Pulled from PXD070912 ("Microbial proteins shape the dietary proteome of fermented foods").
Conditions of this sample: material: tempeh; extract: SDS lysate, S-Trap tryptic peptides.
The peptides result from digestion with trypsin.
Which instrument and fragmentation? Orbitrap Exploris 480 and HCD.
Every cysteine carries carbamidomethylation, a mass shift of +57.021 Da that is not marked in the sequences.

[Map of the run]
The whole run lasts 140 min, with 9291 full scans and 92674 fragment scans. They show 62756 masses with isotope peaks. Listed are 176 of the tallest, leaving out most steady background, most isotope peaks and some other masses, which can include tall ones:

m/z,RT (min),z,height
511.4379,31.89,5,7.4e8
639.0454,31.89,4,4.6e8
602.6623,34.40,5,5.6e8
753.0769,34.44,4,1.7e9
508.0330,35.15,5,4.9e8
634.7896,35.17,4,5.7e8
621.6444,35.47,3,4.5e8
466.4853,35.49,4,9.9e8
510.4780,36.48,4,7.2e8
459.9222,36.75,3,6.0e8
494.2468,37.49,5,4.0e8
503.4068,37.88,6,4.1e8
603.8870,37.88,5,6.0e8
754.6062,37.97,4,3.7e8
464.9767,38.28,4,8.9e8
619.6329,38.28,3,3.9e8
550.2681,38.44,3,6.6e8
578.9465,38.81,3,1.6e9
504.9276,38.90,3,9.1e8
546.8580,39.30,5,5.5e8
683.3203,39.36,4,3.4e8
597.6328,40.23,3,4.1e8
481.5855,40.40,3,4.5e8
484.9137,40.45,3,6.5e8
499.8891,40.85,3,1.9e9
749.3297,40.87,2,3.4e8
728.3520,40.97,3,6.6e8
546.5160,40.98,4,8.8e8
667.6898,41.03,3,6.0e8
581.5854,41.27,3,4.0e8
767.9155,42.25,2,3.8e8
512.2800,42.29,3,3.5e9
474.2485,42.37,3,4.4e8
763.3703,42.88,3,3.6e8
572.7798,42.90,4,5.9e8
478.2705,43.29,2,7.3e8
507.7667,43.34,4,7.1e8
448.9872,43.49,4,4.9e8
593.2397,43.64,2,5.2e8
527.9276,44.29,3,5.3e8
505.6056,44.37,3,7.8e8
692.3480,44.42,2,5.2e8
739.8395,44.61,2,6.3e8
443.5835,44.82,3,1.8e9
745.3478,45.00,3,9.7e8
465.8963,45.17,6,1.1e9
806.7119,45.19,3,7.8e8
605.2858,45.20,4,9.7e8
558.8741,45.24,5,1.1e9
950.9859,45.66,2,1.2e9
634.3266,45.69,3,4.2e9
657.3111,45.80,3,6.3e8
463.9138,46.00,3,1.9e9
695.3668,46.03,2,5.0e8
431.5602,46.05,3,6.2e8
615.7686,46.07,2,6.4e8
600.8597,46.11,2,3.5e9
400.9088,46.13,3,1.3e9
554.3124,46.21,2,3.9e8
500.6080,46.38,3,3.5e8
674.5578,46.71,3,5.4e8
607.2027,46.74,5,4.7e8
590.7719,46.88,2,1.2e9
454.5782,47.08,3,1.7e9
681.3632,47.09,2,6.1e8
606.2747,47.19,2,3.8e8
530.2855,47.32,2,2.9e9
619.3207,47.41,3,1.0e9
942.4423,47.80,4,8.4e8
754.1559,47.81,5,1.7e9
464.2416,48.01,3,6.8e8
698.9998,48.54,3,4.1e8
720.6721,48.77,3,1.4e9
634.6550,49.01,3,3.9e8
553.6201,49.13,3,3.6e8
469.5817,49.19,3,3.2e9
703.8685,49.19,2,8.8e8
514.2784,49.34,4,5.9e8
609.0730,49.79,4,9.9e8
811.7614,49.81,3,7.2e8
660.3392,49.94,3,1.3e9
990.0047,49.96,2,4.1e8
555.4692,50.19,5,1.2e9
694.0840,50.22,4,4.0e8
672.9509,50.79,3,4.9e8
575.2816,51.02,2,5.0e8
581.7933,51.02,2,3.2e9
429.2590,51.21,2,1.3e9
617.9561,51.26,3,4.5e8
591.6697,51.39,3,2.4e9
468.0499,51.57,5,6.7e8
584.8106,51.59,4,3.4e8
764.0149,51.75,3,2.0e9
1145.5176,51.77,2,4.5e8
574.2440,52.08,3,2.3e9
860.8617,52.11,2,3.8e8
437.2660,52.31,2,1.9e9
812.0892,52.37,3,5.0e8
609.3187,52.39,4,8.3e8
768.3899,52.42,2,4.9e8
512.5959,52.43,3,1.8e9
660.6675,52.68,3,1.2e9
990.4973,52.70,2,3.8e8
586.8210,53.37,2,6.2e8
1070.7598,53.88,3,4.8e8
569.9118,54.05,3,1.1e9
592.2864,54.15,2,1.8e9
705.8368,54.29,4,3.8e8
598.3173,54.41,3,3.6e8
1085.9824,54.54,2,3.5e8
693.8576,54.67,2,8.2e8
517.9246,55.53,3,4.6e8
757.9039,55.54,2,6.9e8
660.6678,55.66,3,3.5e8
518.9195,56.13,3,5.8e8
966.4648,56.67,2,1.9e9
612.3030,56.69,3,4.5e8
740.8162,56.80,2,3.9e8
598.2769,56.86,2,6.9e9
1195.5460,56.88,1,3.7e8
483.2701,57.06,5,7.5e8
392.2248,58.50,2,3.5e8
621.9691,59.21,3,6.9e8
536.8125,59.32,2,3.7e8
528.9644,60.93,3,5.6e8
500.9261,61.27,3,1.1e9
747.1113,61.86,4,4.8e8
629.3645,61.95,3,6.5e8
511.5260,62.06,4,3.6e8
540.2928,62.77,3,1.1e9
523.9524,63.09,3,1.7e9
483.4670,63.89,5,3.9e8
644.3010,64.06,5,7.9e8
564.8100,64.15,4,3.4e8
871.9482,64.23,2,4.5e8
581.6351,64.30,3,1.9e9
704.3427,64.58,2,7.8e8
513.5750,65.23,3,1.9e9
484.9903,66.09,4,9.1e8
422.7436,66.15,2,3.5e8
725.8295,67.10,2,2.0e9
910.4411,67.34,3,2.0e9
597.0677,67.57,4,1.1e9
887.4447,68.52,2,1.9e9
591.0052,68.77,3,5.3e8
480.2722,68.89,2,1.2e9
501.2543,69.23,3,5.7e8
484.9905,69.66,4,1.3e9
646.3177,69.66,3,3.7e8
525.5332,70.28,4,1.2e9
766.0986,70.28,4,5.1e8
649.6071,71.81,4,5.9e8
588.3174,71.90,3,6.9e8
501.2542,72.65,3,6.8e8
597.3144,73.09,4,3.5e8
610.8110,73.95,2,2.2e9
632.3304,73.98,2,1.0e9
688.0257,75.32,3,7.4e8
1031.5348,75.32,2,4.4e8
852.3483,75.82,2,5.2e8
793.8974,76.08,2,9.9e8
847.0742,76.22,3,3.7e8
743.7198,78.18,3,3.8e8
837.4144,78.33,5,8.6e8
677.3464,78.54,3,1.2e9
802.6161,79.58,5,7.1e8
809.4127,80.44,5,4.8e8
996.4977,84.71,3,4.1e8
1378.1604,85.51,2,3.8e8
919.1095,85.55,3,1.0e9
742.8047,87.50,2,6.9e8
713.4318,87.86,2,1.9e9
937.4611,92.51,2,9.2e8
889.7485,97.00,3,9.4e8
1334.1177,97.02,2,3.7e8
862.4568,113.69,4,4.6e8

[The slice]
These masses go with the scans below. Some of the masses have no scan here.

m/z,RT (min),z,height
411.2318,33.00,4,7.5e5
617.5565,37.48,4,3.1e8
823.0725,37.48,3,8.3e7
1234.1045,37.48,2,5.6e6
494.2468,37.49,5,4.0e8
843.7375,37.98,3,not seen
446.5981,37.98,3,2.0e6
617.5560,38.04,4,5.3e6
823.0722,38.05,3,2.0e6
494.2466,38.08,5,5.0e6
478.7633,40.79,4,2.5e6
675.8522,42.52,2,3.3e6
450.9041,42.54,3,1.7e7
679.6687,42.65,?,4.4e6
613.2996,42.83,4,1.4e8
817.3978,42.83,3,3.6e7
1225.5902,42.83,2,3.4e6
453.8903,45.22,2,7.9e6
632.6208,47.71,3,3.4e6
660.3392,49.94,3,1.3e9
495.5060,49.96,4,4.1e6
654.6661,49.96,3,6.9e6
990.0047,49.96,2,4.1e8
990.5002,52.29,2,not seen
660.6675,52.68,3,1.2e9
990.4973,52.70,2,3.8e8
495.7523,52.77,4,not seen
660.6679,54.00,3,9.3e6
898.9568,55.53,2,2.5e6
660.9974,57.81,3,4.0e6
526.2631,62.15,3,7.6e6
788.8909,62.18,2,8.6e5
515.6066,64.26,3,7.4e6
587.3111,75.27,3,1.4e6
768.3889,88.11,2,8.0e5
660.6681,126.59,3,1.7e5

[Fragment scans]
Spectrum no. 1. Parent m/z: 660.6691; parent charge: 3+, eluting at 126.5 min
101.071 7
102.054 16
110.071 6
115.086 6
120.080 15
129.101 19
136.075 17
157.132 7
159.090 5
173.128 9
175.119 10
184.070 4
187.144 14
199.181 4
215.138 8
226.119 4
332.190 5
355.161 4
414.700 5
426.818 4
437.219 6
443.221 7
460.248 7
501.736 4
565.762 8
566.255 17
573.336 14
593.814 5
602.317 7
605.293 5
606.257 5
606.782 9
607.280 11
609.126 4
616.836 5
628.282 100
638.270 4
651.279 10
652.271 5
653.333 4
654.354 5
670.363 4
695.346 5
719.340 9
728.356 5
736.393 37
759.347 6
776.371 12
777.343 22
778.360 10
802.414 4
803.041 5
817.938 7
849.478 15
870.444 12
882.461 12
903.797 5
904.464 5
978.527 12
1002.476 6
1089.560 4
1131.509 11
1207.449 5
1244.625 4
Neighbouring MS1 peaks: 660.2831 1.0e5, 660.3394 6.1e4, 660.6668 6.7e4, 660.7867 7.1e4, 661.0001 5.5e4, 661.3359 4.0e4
Matches: {"RPSYTN[+0.9840]GPQEIYIQQGK": "35%"}
Identified fragments: 332.190 y3+, 460.248 y4+, 573.336 y5+, 736.393 y6+, 849.478 y7+, 978.527 y8+, 602.317 y10++, 605.293 b5+, 777.343 b7+, 1002.476 b9+, 501.736 b9++, 1131.509 b10+, 566.255 b10++, 129.101 y1-H2O+, 443.221 y4-NH3+, 1089.560 y9-NH3+, 593.814 y10-NH3++, 759.347 b7-H2O+, 355.161 int. PQE, 101.071 immonium Q, 102.054 immonium E, 136.075 immonium Y

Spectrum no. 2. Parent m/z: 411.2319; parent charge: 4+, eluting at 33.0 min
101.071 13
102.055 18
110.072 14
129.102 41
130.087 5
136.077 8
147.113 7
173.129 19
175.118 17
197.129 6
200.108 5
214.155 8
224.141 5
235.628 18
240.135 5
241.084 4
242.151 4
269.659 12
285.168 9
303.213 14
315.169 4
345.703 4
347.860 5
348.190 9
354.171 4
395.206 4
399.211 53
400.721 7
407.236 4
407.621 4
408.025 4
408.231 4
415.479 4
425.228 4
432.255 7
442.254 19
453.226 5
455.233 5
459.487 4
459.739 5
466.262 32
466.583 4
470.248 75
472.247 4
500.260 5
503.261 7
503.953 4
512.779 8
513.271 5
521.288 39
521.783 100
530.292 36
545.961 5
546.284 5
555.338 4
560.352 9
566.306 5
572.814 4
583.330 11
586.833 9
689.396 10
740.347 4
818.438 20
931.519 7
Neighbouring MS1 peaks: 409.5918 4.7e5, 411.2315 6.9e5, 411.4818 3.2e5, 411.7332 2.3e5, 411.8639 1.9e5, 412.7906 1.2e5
Matches: {"RQNAIQLEEKEKR": "99%"}
Identified fragments: 175.118 y1+, 303.213 y2+, 432.255 y3+, 560.352 y4+, 689.396 y5+, 818.438 y6+, 931.519 y7+, 466.262 y7++, 530.292 y8++, 586.833 y9++, 285.168 b2+, 399.211 b3+, 200.108 b3++, 470.248 b4+, 235.628 b4++, 583.330 b5+, 400.721 y6-H2O++, 521.288 y8-H2O++, 521.783 y8-NH3++, 453.226 b4-NH3+, 566.306 b5-NH3+, 442.254 a4+, 555.338 a5+, 214.155 int. IQ-CO, 242.151 int. IQ, 101.071 immonium Q, 102.055 immonium E

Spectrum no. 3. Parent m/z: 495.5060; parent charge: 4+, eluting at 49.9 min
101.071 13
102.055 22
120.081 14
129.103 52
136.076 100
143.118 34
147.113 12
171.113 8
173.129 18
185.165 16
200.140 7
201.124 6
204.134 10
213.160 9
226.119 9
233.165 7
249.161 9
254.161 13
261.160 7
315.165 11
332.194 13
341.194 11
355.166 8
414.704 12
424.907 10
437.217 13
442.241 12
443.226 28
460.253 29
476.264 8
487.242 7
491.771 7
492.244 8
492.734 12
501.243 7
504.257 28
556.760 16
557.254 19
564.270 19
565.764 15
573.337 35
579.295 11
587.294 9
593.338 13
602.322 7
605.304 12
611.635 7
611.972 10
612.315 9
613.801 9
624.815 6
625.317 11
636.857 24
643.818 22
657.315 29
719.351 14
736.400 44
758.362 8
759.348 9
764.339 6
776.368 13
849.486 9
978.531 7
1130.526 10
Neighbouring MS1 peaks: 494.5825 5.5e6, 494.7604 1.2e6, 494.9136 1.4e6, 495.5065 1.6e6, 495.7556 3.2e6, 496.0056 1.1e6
Matches: {"RPSYTNGPQEIYIQQGK": "99%"}
Identified fragments: 147.113 y1+, 204.134 y2+, 332.194 y3+, 460.253 y4+, 573.337 y5+, 736.400 y6+, 849.486 y7+, 978.531 y8+, 602.322 y10++, 254.161 b2+, 341.194 b3+, 504.257 b4+, 605.304 b5+, 719.351 b6+, 776.368 b7+, 437.217 b8++, 501.243 b9++, 1130.526 b10+, 565.764 b10++, 129.103 y1-H2O+, 315.165 y3-NH3+, 442.241 y4-H2O+, 443.226 y4-NH3+, 587.294 b5-H2O+, 758.362 b7-H2O+, 759.348 b7-NH3+, 492.244 b9-H2O++, 492.734 b9-NH3++, 556.760 b10-H2O++, 557.254 b10-NH3++, 613.801 b11-NH3++, 476.264 a4+, 226.119 int. PQ, 101.071 immonium Q, 102.055 immonium E, 136.076 immonium Y

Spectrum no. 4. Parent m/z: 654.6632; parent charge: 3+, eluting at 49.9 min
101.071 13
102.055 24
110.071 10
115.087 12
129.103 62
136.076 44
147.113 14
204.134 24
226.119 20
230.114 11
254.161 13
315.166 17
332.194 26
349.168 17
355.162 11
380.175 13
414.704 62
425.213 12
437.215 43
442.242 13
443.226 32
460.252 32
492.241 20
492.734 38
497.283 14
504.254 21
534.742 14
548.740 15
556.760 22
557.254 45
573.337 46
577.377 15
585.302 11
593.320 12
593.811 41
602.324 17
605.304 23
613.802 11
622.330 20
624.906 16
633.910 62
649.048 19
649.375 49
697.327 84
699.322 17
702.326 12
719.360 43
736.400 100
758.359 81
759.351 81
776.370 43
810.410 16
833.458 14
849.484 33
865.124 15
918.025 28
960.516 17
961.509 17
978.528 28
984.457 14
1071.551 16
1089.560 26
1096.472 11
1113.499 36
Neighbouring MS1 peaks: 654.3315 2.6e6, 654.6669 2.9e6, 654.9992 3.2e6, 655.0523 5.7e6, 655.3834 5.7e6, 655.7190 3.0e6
Compared with scan 3, this peptide measures about 17.03 Da lighter. The peaks in common include that scan's y1+, y2+, y3+, y4+, y5+, y6+, y7+ and y8+. Shifted by that mass, divided by the ion's charge: that scan's b9++ to 492.734, b10+ to 1113.499, b10++ to 557.254, y10++ to 593.811.
Matches: {"RPSYTNGPQ[-17.0265]EIYIQQGK": "75%"}
Identified fragments: 147.113 y1+, 204.134 y2+, 332.194 y3+, 460.252 y4+, 573.337 y5+, 736.400 y6+, 849.484 y7+, 978.528 y8+, 1089.560 y9+, 593.811 y10++, 254.161 b2+, 504.254 b4+, 605.304 b5+, 776.370 b7+, 437.215 b8++, 984.457 b9+, 492.734 b9++, 1113.499 b10+, 557.254 b10++, 129.103 y1-H2O+, 315.166 y3-NH3+, 442.242 y4-H2O+, 443.226 y4-NH3+, 960.516 y8-H2O+, 961.509 y8-NH3+, 1071.551 y9-H2O+, 585.302 y10-NH3++, 702.326 b6-NH3+, 758.359 b7-H2O+, 380.175 b7-NH3++, 1096.472 b10-NH3+, 548.740 b10-NH3++, 101.071 immonium Q, 102.055 immonium E, 136.076 immonium Y

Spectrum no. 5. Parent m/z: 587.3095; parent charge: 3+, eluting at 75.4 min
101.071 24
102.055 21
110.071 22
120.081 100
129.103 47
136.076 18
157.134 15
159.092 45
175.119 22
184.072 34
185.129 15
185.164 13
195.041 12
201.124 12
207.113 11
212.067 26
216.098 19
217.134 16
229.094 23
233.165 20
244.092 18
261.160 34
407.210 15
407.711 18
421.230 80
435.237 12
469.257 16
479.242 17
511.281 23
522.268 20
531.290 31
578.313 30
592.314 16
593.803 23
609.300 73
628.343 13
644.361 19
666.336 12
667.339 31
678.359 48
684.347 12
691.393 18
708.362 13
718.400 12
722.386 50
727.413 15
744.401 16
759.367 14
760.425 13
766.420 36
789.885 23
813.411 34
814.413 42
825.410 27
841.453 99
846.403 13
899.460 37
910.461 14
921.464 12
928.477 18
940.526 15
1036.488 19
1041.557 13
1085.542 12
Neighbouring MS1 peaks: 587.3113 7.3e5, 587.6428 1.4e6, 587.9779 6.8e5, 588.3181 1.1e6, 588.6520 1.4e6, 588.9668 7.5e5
Matches: {"NNPFSFLVPPKESQR": "90%"}
Identified fragments: 175.119 y1+, 744.401 y6+, 841.453 y7+, 421.230 y7++, 940.526 y8+, 644.361 y11++, 766.420 y13++, 511.281 y13+++, 229.094 b2+, 212.067 b2-NH3+, 592.314 int. PFSFL, 667.339 int. PPKESQ, 101.071 immonium Q, 102.055 immonium E, 120.081 immonium F

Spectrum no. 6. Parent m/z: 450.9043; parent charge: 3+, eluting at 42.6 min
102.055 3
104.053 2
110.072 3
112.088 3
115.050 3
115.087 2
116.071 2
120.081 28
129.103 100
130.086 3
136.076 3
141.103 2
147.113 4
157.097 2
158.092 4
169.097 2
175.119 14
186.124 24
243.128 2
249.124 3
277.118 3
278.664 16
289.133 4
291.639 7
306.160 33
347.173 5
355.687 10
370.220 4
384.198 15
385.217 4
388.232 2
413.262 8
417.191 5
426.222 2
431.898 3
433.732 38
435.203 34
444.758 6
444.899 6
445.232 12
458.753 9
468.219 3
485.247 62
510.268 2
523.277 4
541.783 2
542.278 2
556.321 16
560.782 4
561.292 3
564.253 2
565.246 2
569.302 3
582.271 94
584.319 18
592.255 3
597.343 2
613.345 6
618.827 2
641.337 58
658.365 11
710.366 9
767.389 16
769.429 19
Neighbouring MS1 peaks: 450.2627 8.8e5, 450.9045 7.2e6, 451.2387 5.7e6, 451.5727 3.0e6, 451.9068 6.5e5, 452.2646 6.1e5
Matches: {"GGVRDVGKFEMR": "99%"}
Identified fragments: 175.119 y1+, 306.160 y2+, 435.203 y3+, 582.271 y4+, 291.639 y4++, 710.366 y5+, 355.687 y5++, 767.389 y6+, 384.198 y6++, 433.732 y7++, 569.302 y9++, 618.827 y10++, 431.898 y11+++, 115.050 b2+, 370.220 b4+, 485.247 b5+, 243.128 b5++, 584.319 b6+, 641.337 b7+, 769.429 b8+, 385.217 b8++, 458.753 b9++, 523.277 b10++, 158.092 y1-NH3+, 289.133 y2-NH3+, 417.191 y3-H2O+, 565.246 y4-NH3+, 347.173 y5-NH3++, 560.782 y9-NH3++, 468.219 b5-NH3+, 186.124 a3+, 556.321 a6+, 613.345 a7+, 444.899 precursor-H2O+++, 445.232 precursor-NH3+++, 129.103 int. GV-CO, 157.097 int. GV, 249.124 int. FE-CO, 277.118 int. FE, 102.055 immonium E, 104.053 immonium M, 112.088 immonium R-NH3, 120.081 immonium F

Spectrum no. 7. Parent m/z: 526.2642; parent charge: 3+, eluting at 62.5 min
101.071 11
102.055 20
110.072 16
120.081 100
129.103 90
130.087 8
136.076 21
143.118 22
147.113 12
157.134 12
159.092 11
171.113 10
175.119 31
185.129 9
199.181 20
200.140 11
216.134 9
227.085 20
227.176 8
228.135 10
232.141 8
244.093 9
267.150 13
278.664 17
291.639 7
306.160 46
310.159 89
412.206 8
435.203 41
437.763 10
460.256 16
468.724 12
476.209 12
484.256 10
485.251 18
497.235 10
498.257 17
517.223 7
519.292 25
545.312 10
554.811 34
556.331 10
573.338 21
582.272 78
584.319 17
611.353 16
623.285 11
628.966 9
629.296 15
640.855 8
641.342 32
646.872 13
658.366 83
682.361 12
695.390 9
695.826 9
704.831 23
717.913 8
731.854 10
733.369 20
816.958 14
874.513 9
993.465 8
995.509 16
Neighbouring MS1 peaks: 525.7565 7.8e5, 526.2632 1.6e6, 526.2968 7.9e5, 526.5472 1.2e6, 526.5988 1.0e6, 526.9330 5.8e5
Against scan 6, this peptide measures about 226.08 Da heavier. The peaks in common include that scan's b5+, b6+, b7+, y1+, y2+, y3+, y4+ and y4++. Shifted by that mass, divided by the ion's charge: scan 6's b8+ to 995.509, b8++ to 498.257, y5++ to 468.724, y6+ to 993.465, y6++ to 497.235.
Matches: {"GGVRDVGK[+226.0776]FEMR": "90%"}
Identified fragments: 175.119 y1+, 306.160 y2+, 435.203 y3+, 582.272 y4+, 291.639 y4++, 468.724 y5++, 993.465 y6+, 497.235 y6++, 485.251 b5+, 584.319 b6+, 641.342 b7+, 995.509 b8+, 498.257 b8++, 102.055 immonium E, 120.081 immonium F

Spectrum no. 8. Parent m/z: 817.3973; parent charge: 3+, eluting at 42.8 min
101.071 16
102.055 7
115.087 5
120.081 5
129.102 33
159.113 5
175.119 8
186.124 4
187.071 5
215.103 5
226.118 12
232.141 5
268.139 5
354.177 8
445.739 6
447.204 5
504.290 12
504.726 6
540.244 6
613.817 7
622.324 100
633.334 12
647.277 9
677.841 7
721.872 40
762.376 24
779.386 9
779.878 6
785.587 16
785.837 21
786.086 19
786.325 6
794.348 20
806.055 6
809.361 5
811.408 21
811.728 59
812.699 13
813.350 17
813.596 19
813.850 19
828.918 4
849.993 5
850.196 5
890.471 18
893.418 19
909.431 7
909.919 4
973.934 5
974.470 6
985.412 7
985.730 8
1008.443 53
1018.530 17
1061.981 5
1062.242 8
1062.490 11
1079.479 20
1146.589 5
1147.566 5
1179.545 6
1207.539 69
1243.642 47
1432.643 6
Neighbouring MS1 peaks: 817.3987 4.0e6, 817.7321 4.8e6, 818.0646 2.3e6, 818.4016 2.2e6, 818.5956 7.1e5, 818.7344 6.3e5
Matches: {"[-17.0265]-QRESYFVDAQPQQKEEGSKGR": "99%"}
Identified fragments: 175.119 y1+, 232.141 y2+, 504.290 y5+, 633.334 y6+, 762.376 y7+, 890.471 y8+, 445.739 y8++, 1018.530 y9+, 1146.589 y10+, 1243.642 y11+, 622.324 y11++, 721.872 y13++, 779.386 y14++, 828.918 y15++, 268.139 b2+, 647.277 b5+, 794.348 b6+, 893.418 b7+, 1008.443 b8+, 504.726 b8++, 1079.479 b9+, 540.244 b9++, 1207.539 b10+, 1432.643 b12+, 909.431 b15++, 613.817 y11-NH3++, 677.841 y12-NH3++, 1179.545 a10+, 811.728 precursor-NH3+++, 186.124 int. KG, 187.071 int. DA, 215.103 int. VD, 226.118 int. QP, 354.177 int. QPQ, 101.071 immonium Q, 102.055 immonium E, 120.081 immonium F

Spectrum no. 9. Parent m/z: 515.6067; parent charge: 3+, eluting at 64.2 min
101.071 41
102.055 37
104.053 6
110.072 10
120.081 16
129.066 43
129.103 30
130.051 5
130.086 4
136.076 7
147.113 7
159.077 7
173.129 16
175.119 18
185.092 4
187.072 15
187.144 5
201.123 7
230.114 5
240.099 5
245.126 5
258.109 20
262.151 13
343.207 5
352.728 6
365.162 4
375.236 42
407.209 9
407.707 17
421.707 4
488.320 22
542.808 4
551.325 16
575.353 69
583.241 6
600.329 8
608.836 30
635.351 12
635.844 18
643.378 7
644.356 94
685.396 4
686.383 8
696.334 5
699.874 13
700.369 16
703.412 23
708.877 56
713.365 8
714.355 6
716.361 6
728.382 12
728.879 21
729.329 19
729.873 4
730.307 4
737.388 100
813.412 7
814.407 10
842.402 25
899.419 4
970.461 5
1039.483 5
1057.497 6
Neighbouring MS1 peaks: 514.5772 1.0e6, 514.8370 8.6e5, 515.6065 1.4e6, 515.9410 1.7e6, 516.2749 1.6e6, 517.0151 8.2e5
Matches: {"AGEADRELQSILSR": "99%"}
Identified fragments: 175.119 y1+, 262.151 y2+, 375.236 y3+, 488.320 y4+, 575.353 y5+, 703.412 y6+, 551.325 y9++, 608.836 y10++, 644.356 y11++, 708.877 y12++, 737.388 y13++, 129.066 b2+, 258.109 b3+, 365.162 b7++, 842.402 b8+, 421.707 b8++, 970.461 b9+, 1057.497 b10+, 245.126 y2-NH3+, 685.396 y6-H2O+, 686.383 y6-NH3+, 343.207 y6-H2O++, 542.808 y9-NH3++, 600.329 y10-NH3++, 635.351 y11-H2O++, 635.844 y11-NH3++, 699.874 y12-H2O++, 700.369 y12-NH3++, 728.382 y13-H2O++, 728.879 y13-NH3++, 240.099 b3-H2O+, 1039.483 b10-H2O+, 101.071 a2+, 230.114 a3+, 814.407 a8+, 159.077 int. GE-CO, 173.129 int. SI-CO, 187.072 int. GE, 201.123 int. SI, 102.055 immonium E

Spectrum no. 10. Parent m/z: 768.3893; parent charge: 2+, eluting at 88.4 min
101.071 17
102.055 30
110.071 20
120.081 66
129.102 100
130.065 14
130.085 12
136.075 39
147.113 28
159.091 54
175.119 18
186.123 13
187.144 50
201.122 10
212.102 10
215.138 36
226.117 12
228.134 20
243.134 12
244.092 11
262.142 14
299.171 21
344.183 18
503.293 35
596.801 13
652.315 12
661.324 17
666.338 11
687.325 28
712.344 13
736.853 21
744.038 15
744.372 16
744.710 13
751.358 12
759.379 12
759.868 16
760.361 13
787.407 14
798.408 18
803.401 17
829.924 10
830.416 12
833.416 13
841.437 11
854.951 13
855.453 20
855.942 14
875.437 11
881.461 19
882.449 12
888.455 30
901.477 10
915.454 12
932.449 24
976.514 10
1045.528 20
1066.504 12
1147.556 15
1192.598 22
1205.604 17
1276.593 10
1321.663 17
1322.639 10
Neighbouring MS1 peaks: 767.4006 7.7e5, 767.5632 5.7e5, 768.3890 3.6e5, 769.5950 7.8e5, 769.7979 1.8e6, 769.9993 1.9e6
Matches: {"TLEFLEHAFSVDK": "99%"}
Identified fragments: 147.113 y1+, 262.142 y2+, 666.338 y6+, 803.401 y7+, 932.449 y8+, 1045.528 y9+, 1192.598 y10+, 596.801 y10++, 1321.663 y11+, 661.324 y11++, 215.138 b2+, 344.183 b3+, 129.102 y1-H2O+, 130.085 y1-NH3+, 652.315 y11-H2O++, 187.144 a2+, 759.379 precursor-H2O++, 759.868 precursor-NH3++, 102.055 immonium E, 110.071 immonium H, 120.081 immonium F

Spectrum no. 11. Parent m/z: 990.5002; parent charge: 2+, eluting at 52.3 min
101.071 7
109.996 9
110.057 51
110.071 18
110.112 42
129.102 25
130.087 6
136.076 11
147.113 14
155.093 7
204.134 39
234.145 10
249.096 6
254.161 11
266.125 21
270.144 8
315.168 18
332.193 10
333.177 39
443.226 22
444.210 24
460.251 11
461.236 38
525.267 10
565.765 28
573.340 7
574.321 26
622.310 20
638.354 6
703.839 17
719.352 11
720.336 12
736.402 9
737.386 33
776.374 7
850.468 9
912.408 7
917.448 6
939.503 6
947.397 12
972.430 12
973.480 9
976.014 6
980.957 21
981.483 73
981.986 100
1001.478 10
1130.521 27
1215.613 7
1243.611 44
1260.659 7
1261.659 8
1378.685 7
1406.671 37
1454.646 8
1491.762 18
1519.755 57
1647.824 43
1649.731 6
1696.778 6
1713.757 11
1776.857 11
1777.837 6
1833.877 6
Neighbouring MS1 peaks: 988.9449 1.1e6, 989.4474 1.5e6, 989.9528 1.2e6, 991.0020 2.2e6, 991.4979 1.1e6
Compared with scan 3, this peptide measures about 0.99 Da heavier. The peaks in common include that scan's b2+, b6+, b7+, b10+, b10++, y1+ and y2+. Moved by the same mass: that scan's y3+ to 333.177, y4+ to 461.236, y5+ to 574.321, y6+ to 737.386, y7+ to 850.468.
Matches: {"RPSYTNGPQEIYIQQ[+0.9840]GK": "98%"}
Identified fragments: 147.113 y1+, 204.134 y2+, 333.177 y3+, 461.236 y4+, 574.321 y5+, 737.386 y6+, 850.468 y7+, 254.161 b2+, 719.352 b6+, 776.374 b7+, 1001.478 b9+, 1130.521 b10+, 565.765 b10++, 1243.611 b11+, 622.310 b11++, 1406.671 b12+, 703.839 b12++, 1519.755 b13+, 1647.824 b14+, 1776.857 b15+, 1833.877 b16+, 917.448 b16++, 129.102 y1-H2O+, 130.087 y1-NH3+, 315.168 y3-H2O+, 443.226 y4-H2O+, 444.210 y4-NH3+, 973.480 a9+, 1215.613 a11+, 1378.685 a12+, 1491.762 a13+, 981.483 precursor-H2O++, 981.986 precursor-NH3++, 101.071 immonium Q, 136.076 immonium Y

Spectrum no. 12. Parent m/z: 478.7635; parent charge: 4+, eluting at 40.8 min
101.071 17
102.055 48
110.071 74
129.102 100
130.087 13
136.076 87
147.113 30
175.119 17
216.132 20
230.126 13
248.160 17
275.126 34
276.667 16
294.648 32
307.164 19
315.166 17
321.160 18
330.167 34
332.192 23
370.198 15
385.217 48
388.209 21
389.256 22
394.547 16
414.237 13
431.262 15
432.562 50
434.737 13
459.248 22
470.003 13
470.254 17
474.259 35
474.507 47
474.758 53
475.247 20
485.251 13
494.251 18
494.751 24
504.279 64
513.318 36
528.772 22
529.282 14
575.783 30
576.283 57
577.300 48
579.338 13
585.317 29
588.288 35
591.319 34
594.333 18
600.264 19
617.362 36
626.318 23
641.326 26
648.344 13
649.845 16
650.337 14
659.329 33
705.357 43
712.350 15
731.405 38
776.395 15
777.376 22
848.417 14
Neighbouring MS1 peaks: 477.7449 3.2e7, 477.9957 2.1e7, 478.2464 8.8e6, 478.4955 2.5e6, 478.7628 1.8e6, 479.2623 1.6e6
Matches: {"RVEKTELSTHNIDTIR": "99%"}
Identified fragments: 175.119 y1+, 389.256 y3+, 504.279 y4+, 617.362 y5+, 731.405 y6+, 434.737 y7++, 485.251 y8++, 528.772 y9++, 585.317 y10++, 649.845 y11++, 385.217 b3+, 513.318 b4+, 591.319 b10++, 394.547 b10+++, 648.344 b11++, 432.562 b11+++, 470.254 b12+++, 641.326 y11-NH3++, 248.160 b4-H2O++, 474.259 precursor-H2O++++, 474.507 precursor-NH3++++, 330.167 int. ELS, 102.055 immonium E, 110.071 immonium H, 474.758 precursor-NH3++++ isotope

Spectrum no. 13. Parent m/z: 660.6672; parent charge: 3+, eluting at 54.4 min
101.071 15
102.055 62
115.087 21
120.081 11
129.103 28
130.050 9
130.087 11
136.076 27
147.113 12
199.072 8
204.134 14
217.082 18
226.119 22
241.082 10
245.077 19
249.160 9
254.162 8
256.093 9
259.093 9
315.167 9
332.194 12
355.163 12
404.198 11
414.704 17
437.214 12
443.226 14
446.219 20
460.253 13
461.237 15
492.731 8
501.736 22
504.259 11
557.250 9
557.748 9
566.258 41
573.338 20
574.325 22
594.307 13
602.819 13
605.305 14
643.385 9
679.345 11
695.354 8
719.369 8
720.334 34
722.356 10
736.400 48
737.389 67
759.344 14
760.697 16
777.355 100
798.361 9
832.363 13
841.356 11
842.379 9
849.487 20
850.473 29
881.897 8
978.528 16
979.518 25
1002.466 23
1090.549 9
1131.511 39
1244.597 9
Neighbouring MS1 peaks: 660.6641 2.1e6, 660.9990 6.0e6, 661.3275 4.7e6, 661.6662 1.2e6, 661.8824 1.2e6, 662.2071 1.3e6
Same neutral mass as scan 11, at another charge, but 2 min later. A modification may sit on another residue here, which would move the fragments between the two sites. Shared peaks include scan 11's b2+, y1+ and y2+.
Matches: {"RPSYTN[+0.9840]GPQEIYIQQGK": "99%"}
Identified fragments: 147.113 y1+, 204.134 y2+, 332.194 y3+, 460.253 y4+, 573.338 y5+, 736.400 y6+, 849.487 y7+, 978.528 y8+, 254.162 b2+, 504.259 b4+, 605.305 b5+, 720.334 b6+, 777.355 b7+, 1002.466 b9+, 501.736 b9++, 1131.511 b10+, 566.258 b10++, 1244.597 b11+, 129.103 y1-H2O+, 130.087 y1-NH3+, 315.167 y3-NH3+, 443.226 y4-NH3+, 719.369 y6-NH3+, 679.345 y12-H2O++, 759.344 b7-H2O+, 492.731 b9-H2O++, 557.250 b10-H2O++, 557.748 b10-NH3++, 199.072 int. TN[+0.9840]-H2O, 217.082 int. TN[+0.9840], 226.119 int. PQ, 355.163 int. PQE, 101.071 immonium Q, 102.055 immonium E, 136.076 immonium Y

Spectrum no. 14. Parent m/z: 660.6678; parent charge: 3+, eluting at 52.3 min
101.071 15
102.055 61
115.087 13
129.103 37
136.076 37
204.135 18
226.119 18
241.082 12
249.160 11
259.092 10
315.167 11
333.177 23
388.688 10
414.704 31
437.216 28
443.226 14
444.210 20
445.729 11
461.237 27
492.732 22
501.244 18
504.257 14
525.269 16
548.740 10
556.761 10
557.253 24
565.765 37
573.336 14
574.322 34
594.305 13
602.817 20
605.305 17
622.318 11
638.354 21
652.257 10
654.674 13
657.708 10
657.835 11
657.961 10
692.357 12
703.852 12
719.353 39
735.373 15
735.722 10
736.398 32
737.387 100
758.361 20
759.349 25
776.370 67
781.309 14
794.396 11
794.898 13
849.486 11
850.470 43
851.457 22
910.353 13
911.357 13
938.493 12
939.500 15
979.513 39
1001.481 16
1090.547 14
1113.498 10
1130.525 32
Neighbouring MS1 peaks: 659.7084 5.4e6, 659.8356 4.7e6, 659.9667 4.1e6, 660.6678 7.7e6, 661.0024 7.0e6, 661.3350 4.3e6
The same precursor as scan 13, but 2 min earlier. A modification may sit on another residue here, which would move the fragments between the two sites. The peaks in common include that scan's b4+, b5+ and y2+.
Matches: {"RPSYTNGPQEIYIQQ[+0.9840]GK": "98%"}
Identified fragments: 204.135 y2+, 333.177 y3+, 461.237 y4+, 574.322 y5+, 737.387 y6+, 850.470 y7+, 979.513 y8+, 602.817 y10++, 504.257 b4+, 605.305 b5+, 719.353 b6+, 776.370 b7+, 388.688 b7++, 437.216 b8++, 1001.481 b9+, 501.244 b9++, 1130.525 b10+, 565.765 b10++, 129.103 y1-H2O+, 315.167 y3-H2O+, 443.226 y4-H2O+, 444.210 y4-NH3+, 1090.547 y9-NH3+, 594.305 y10-NH3++, 758.361 b7-H2O+, 759.349 b7-NH3+, 492.732 b9-NH3++, 1113.498 b10-NH3+, 556.761 b10-H2O++, 557.253 b10-NH3++, 226.119 int. PQ, 101.071 immonium Q, 102.055 immonium E, 136.076 immonium Y

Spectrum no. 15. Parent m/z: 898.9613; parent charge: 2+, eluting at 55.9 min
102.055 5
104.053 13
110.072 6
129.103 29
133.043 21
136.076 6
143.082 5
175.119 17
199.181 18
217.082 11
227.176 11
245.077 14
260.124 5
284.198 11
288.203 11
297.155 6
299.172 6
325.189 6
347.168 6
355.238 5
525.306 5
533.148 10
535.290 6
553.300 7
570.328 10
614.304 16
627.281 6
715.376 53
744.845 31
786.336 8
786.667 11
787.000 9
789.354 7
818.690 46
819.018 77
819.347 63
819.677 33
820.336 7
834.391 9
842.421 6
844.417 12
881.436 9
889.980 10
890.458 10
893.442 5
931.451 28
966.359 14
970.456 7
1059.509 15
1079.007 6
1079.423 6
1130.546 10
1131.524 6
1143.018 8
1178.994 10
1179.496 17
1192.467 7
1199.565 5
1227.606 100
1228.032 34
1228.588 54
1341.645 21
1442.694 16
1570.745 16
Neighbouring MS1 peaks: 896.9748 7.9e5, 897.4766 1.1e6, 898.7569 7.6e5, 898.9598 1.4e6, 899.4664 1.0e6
Matches: {"IIGATNPAQSEPGTIRGD": "99%"}
Identified fragments: 347.168 y3+, 715.376 y7+, 844.417 y8+, 931.451 y9+, 1059.509 y10+, 1130.546 y11+, 1227.606 y12+, 614.304 y12++, 1341.645 y13+, 1442.694 y14+, 1570.745 y16+, 842.421 y17++, 227.176 b2+, 284.198 b3+, 355.238 b4+, 570.328 b6+, 553.300 b6-NH3+, 199.181 a2+, 890.458 precursor-NH3++, 297.155 int. PAQ, 102.055 immonium E

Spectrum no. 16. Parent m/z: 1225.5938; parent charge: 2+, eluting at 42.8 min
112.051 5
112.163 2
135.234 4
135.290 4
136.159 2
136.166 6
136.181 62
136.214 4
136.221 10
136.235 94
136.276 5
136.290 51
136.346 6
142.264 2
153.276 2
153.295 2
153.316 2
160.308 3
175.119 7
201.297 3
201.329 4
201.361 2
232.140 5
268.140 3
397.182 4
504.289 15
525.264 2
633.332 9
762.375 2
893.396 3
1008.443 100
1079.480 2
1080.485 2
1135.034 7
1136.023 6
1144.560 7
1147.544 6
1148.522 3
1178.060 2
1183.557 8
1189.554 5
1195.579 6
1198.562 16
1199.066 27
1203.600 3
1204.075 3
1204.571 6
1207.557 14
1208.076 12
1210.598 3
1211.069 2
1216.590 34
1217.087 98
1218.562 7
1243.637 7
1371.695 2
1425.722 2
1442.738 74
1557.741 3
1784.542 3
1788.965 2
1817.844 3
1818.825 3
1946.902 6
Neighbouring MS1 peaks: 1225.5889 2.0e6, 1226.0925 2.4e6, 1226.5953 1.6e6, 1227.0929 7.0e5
Same neutral mass as scan 8, in a different charge state and at about the same time. Recurring here: that scan's b8+, b9+, y1+, y2+, y5+, y6+, y7+ and y11+.
Matches: {"[-17.0265]-QRESYFVDAQPQQKEEGSKGR": "99%"}
Identified fragments: 175.119 y1+, 232.140 y2+, 504.289 y5+, 633.332 y6+, 762.375 y7+, 1243.637 y11+, 1371.695 y12+, 1442.738 y13+, 268.140 b2+, 397.182 b3+, 1008.443 b8+, 1079.480 b9+, 1817.844 b15+, 1946.902 b16+, 1216.590 precursor-H2O++, 1080.485 b9+ isotope

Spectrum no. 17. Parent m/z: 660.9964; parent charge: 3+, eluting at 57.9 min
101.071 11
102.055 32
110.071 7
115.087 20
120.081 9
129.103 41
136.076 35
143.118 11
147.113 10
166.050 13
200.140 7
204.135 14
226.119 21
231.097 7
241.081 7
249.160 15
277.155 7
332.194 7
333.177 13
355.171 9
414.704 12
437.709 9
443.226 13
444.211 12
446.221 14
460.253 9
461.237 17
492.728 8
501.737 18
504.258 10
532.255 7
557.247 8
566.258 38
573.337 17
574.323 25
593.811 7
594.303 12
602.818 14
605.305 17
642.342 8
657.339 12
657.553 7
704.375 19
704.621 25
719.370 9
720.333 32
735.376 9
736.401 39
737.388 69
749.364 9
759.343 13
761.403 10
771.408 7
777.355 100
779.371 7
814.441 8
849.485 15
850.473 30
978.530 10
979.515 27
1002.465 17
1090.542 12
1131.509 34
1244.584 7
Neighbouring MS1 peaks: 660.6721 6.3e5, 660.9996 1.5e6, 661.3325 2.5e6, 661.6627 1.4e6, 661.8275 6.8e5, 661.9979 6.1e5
Relative to scan 11, this peptide measures about 0.98 Da heavier. The peaks in common include scan 11's y1+, y2+, y3+, y4+, y5+, y6+ and y7+. Moved by the same mass, divided by the ion's charge: scan 11's b6+ to 720.333, b7+ to 777.355, b9+ to 1002.465, b10+ to 1131.509, b10++ to 566.258.
Matches: {"RPSYTN[+0.9840]GPQEIYIQQ[+0.9840]GK": "75%", "RPSYTN[+0.9840]GPQEIYIQ[+0.9840]QGK": "20%"}
Identified fragments under the best match: 147.113 y1+, 204.135 y2+, 333.177 y3+, 461.237 y4+, 574.323 y5+, 737.388 y6+, 850.473 y7+, 979.515 y8+, 602.818 y10++, 504.258 b4+, 605.305 b5+, 720.333 b6+, 777.355 b7+, 437.709 b8++, 1002.465 b9+, 501.737 b9++, 1131.509 b10+, 566.258 b10++, 1244.584 b11+, 129.103 y1-H2O+, 443.226 y4-H2O+, 444.211 y4-NH3+, 1090.542 y9-NH3+, 593.811 y10-H2O++, 594.303 y10-NH3++, 759.343 b7-H2O+, 492.728 b9-H2O++, 557.247 b10-H2O++, 749.364 a7+, 226.119 int. PQ, 249.160 int. IY-CO, 277.155 int. IY, 101.071 immonium Q, 102.055 immonium E, 136.076 immonium Y

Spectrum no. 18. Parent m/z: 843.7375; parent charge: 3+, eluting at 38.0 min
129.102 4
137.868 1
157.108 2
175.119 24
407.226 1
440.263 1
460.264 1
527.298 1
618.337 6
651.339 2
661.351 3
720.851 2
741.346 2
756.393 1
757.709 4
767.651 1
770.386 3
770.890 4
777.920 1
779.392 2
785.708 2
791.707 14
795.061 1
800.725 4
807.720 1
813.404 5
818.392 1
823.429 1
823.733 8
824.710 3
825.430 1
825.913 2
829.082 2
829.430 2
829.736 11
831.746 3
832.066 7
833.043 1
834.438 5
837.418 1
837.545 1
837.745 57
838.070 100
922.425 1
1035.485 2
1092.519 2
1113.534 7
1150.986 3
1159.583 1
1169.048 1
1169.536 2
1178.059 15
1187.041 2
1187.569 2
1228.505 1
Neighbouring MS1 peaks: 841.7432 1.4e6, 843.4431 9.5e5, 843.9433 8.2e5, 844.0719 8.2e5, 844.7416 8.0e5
Matches: {"EECEEGQIPRPRPQHPERER": "50%"}
Identified fragments: 175.119 y1+, 460.264 y3+, 823.429 y6+, 651.339 y10++, 777.920 y12++, 757.709 y18+++, 800.725 y19+++, 1228.505 b10+, 741.346 b12++, 922.425 b15++, 1035.485 b17++, 1113.534 b18++, 1178.059 b19++, 157.108 y1-H2O+, 1169.048 b19-H2O++, 1169.536 b19-NH3++, 837.745 precursor-H2O+++, 838.070 precursor-NH3+++

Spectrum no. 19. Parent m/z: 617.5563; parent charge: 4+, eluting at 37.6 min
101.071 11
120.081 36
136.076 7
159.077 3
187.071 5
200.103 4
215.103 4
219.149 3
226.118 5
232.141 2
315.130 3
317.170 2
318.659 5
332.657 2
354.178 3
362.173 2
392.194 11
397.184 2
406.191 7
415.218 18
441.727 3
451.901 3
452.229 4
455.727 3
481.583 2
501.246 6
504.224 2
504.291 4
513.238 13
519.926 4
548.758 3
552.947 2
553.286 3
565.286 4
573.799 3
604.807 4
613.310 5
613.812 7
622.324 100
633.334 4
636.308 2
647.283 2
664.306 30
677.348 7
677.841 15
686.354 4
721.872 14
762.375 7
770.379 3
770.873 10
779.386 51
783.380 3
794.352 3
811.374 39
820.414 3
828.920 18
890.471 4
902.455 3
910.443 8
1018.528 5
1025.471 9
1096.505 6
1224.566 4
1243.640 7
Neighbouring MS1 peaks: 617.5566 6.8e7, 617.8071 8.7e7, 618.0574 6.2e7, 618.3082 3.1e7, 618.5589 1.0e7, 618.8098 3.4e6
Against scan 16, this peptide measures about 17.02 Da heavier. Recurring here: that scan's y2+, y5+, y6+, y7+ and y11+. Moved by the same mass: that scan's b8+ to 1025.471, b9+ to 1096.505.
Matches: {"QRESYFVDAQPQQKEEGSKGR": "99%"}
Identified fragments: 232.141 y2+, 504.291 y5+, 633.334 y6+, 317.170 y6++, 762.375 y7+, 890.471 y8+, 1018.528 y9+, 573.799 y10++, 1243.640 y11+, 622.324 y11++, 415.218 y11+++, 686.354 y12++, 721.872 y13++, 481.583 y13+++, 779.386 y14++, 519.926 y14+++, 828.920 y15++, 552.947 y15+++, 902.455 y16++, 501.246 b4+, 664.306 b5+, 332.657 b5++, 811.374 b6+, 406.191 b6++, 910.443 b7+, 455.727 b7++, 1025.471 b8+, 513.238 b8++, 1096.505 b9+, 548.758 b9++, 1224.566 b10+, 565.286 y10-NH3++, 613.812 y11-NH3++, 677.348 y12-H2O++, 677.841 y12-NH3++, 770.379 y14-H2O++, 770.873 y14-NH3++, 820.414 y15-NH3++, 397.184 b3-NH3+, 647.283 b5-NH3+, 794.352 b6-NH3+, 101.071 a1+, 636.308 a5+, 783.380 a6+, 159.077 int. DA-CO, 187.071 int. DA, 200.103 int. AQ, 215.103 int. VD, 226.118 int. QP, 315.130 int. DAQ, 354.178 int. QPQ, 362.173 int. FVD, 120.081 immonium F, 136.076 immonium Y, 553.286 y15+++ isotope

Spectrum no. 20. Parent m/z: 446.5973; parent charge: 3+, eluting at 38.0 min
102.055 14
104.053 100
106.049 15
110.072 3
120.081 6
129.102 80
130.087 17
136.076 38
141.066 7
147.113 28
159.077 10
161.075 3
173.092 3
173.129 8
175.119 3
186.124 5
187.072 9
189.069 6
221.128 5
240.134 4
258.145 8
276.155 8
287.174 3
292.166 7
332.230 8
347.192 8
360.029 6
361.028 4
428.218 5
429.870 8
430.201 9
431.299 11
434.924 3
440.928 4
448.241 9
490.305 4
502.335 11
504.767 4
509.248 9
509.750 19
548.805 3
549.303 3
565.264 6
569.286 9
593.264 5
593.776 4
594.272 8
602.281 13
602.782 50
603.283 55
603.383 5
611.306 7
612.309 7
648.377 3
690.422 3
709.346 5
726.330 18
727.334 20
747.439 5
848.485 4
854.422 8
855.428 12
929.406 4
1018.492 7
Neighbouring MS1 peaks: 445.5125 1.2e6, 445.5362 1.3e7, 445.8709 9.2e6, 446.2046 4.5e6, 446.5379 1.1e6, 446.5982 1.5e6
Matches: {"KITFTGSTAVGKK": "90%"}
Identified fragments: 147.113 y1+, 332.230 y3+, 431.299 y4+, 502.335 y5+, 603.383 y6+, 690.422 y7+, 747.439 y8+, 848.485 y9+, 548.805 y11++, 490.305 b4+, 648.377 b6+, 129.102 y1-H2O+, 130.087 y1-NH3+, 287.174 b5-H2O++, 440.928 precursor-NH3+++, 120.081 immonium F, 549.303 y11++ isotope
Probable second peptide in the scan: MGEYKDYTAEK, charge 3, m/z 445.54; its peaks: 189.069 b2+, 276.155 y2+, 347.192 y3+, 448.241 y4+, 611.306 y5+, 726.330 y6+, 854.422 y7+

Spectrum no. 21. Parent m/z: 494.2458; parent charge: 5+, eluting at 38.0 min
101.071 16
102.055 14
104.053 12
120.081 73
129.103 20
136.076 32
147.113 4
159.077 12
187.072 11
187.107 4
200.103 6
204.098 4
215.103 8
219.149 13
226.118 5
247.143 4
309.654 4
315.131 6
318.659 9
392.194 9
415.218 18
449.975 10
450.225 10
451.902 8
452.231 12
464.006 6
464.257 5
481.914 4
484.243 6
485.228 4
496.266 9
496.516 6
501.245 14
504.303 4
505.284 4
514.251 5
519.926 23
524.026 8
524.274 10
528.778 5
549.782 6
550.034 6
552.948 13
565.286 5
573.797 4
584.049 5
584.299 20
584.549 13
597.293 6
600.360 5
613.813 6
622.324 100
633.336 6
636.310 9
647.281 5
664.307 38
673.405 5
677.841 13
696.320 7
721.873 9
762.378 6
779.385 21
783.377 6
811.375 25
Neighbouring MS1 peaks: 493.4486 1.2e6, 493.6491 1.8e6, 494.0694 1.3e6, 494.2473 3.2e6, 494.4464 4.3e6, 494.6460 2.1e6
The same neutral mass as scan 19, at another charge and at about the same time. Shared peaks include that scan's y7+, y10++, y11++, y11+++, y13++, y14++, y14+++ and y15+++.
Matches: {"QRESYFVDAQPQQKEEGSKGR": "90%"}
Identified fragments: 633.336 y6+, 762.378 y7+, 573.797 y10++, 622.324 y11++, 415.218 y11+++, 721.873 y13++, 779.385 y14++, 519.926 y14+++, 552.948 y15+++, 501.245 b4+, 664.307 b5+, 811.375 b6+, 565.286 y10-NH3++, 613.813 y11-NH3++, 677.841 y12-NH3++, 647.281 b5-NH3+, 101.071 a1+, 636.310 a5+, 783.377 a6+, 159.077 int. DA-CO, 187.072 int. DA, 187.107 int. VD-CO, 200.103 int. AQ, 215.103 int. VD, 219.149 int. FV-CO, 226.118 int. QP, 247.143 int. FV, 315.131 int. DAQ, 102.055 immonium E, 120.081 immonium F, 136.076 immonium Y

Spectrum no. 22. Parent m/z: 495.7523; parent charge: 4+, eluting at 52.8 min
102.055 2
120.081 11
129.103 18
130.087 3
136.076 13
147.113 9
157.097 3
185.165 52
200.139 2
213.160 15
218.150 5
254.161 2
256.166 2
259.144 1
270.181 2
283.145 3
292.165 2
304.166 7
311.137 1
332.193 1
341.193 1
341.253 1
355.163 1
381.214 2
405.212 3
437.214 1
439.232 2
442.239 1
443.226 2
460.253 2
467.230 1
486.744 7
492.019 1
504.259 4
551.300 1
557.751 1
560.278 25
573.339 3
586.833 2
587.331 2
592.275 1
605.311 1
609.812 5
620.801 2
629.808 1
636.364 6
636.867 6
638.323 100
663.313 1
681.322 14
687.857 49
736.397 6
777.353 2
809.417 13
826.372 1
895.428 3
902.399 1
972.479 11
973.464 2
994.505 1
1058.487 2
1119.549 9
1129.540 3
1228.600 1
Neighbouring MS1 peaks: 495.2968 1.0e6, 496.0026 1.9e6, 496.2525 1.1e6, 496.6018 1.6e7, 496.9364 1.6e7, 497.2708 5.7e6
The same neutral mass as scan 13, at another charge, but 2 min earlier. Recurring here: that scan's b4+, b5+, b7+, y1+, y3+, y4+, y5+ and y6+.
Matches: {"RPSYTN[+0.9840]GPQEIYIQQGK": "85%"}
Identified fragments: 147.113 y1+, 332.193 y3+, 460.253 y4+, 573.339 y5+, 736.397 y6+, 254.161 b2+, 341.193 b3+, 504.259 b4+, 605.311 b5+, 777.353 b7+, 129.103 y1-H2O+, 130.087 y1-NH3+, 442.239 y4-H2O+, 443.226 y4-NH3+, 557.751 b10-NH3++, 102.055 immonium E, 136.076 immonium Y

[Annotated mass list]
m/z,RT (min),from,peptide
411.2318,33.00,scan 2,RQNAIQLEEKEKR
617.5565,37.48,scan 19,QRESYFVDAQPQQKEEGSKGR
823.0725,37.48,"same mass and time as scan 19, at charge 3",QRESYFVDAQPQQKEEGSKGR
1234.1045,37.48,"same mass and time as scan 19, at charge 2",QRESYFVDAQPQQKEEGSKGR
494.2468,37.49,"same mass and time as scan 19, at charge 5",QRESYFVDAQPQQKEEGSKGR
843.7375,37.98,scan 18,EECEEGQIPRPRPQHPERER (uncertain)
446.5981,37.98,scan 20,KITFTGSTAVGKK
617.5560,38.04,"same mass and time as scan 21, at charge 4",QRESYFVDAQPQQKEEGSKGR
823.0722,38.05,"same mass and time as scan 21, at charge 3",QRESYFVDAQPQQKEEGSKGR
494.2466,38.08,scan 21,QRESYFVDAQPQQKEEGSKGR
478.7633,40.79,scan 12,RVEKTELSTHNIDTIR
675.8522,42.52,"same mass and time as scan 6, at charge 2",GGVRDVGKFEMR
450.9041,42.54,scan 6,GGVRDVGKFEMR
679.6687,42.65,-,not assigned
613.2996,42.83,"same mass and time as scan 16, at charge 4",[-17.0265]-QRESYFVDAQPQQKEEGSKGR
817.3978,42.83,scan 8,[-17.0265]-QRESYFVDAQPQQKEEGSKGR
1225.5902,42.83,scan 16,[-17.0265]-QRESYFVDAQPQQKEEGSKGR
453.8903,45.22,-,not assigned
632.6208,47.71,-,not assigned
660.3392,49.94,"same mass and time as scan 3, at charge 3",RPSYTNGPQEIYIQQGK
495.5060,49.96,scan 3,RPSYTNGPQEIYIQQGK
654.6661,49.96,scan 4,RPSYTNGPQ[-17.0265]EIYIQQGK (uncertain)
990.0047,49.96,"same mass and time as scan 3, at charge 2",RPSYTNGPQEIYIQQGK
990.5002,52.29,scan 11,RPSYTNGPQEIYIQQ[+0.9840]GK
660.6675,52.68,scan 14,RPSYTNGPQEIYIQQ[+0.9840]GK
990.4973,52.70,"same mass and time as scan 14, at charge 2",RPSYTNGPQEIYIQQ[+0.9840]GK
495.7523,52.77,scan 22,RPSYTN[+0.9840]GPQEIYIQQGK
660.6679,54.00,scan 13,RPSYTN[+0.9840]GPQEIYIQQGK
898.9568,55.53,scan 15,IIGATNPAQSEPGTIRGD
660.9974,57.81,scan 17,RPSYTN[+0.9840]GPQEIYIQQ[+0.9840]GK (site uncertain)
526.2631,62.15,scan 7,GGVRDVGK[+226.0776]FEMR
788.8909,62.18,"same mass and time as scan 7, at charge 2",GGVRDVGK[+226.0776]FEMR
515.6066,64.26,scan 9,AGEADRELQSILSR
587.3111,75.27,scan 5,NNPFSFLVPPKESQR
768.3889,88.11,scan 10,TLEFLEHAFSVDK
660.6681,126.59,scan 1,RPSYTN[+0.9840]GPQEIYIQQGK (only a guess)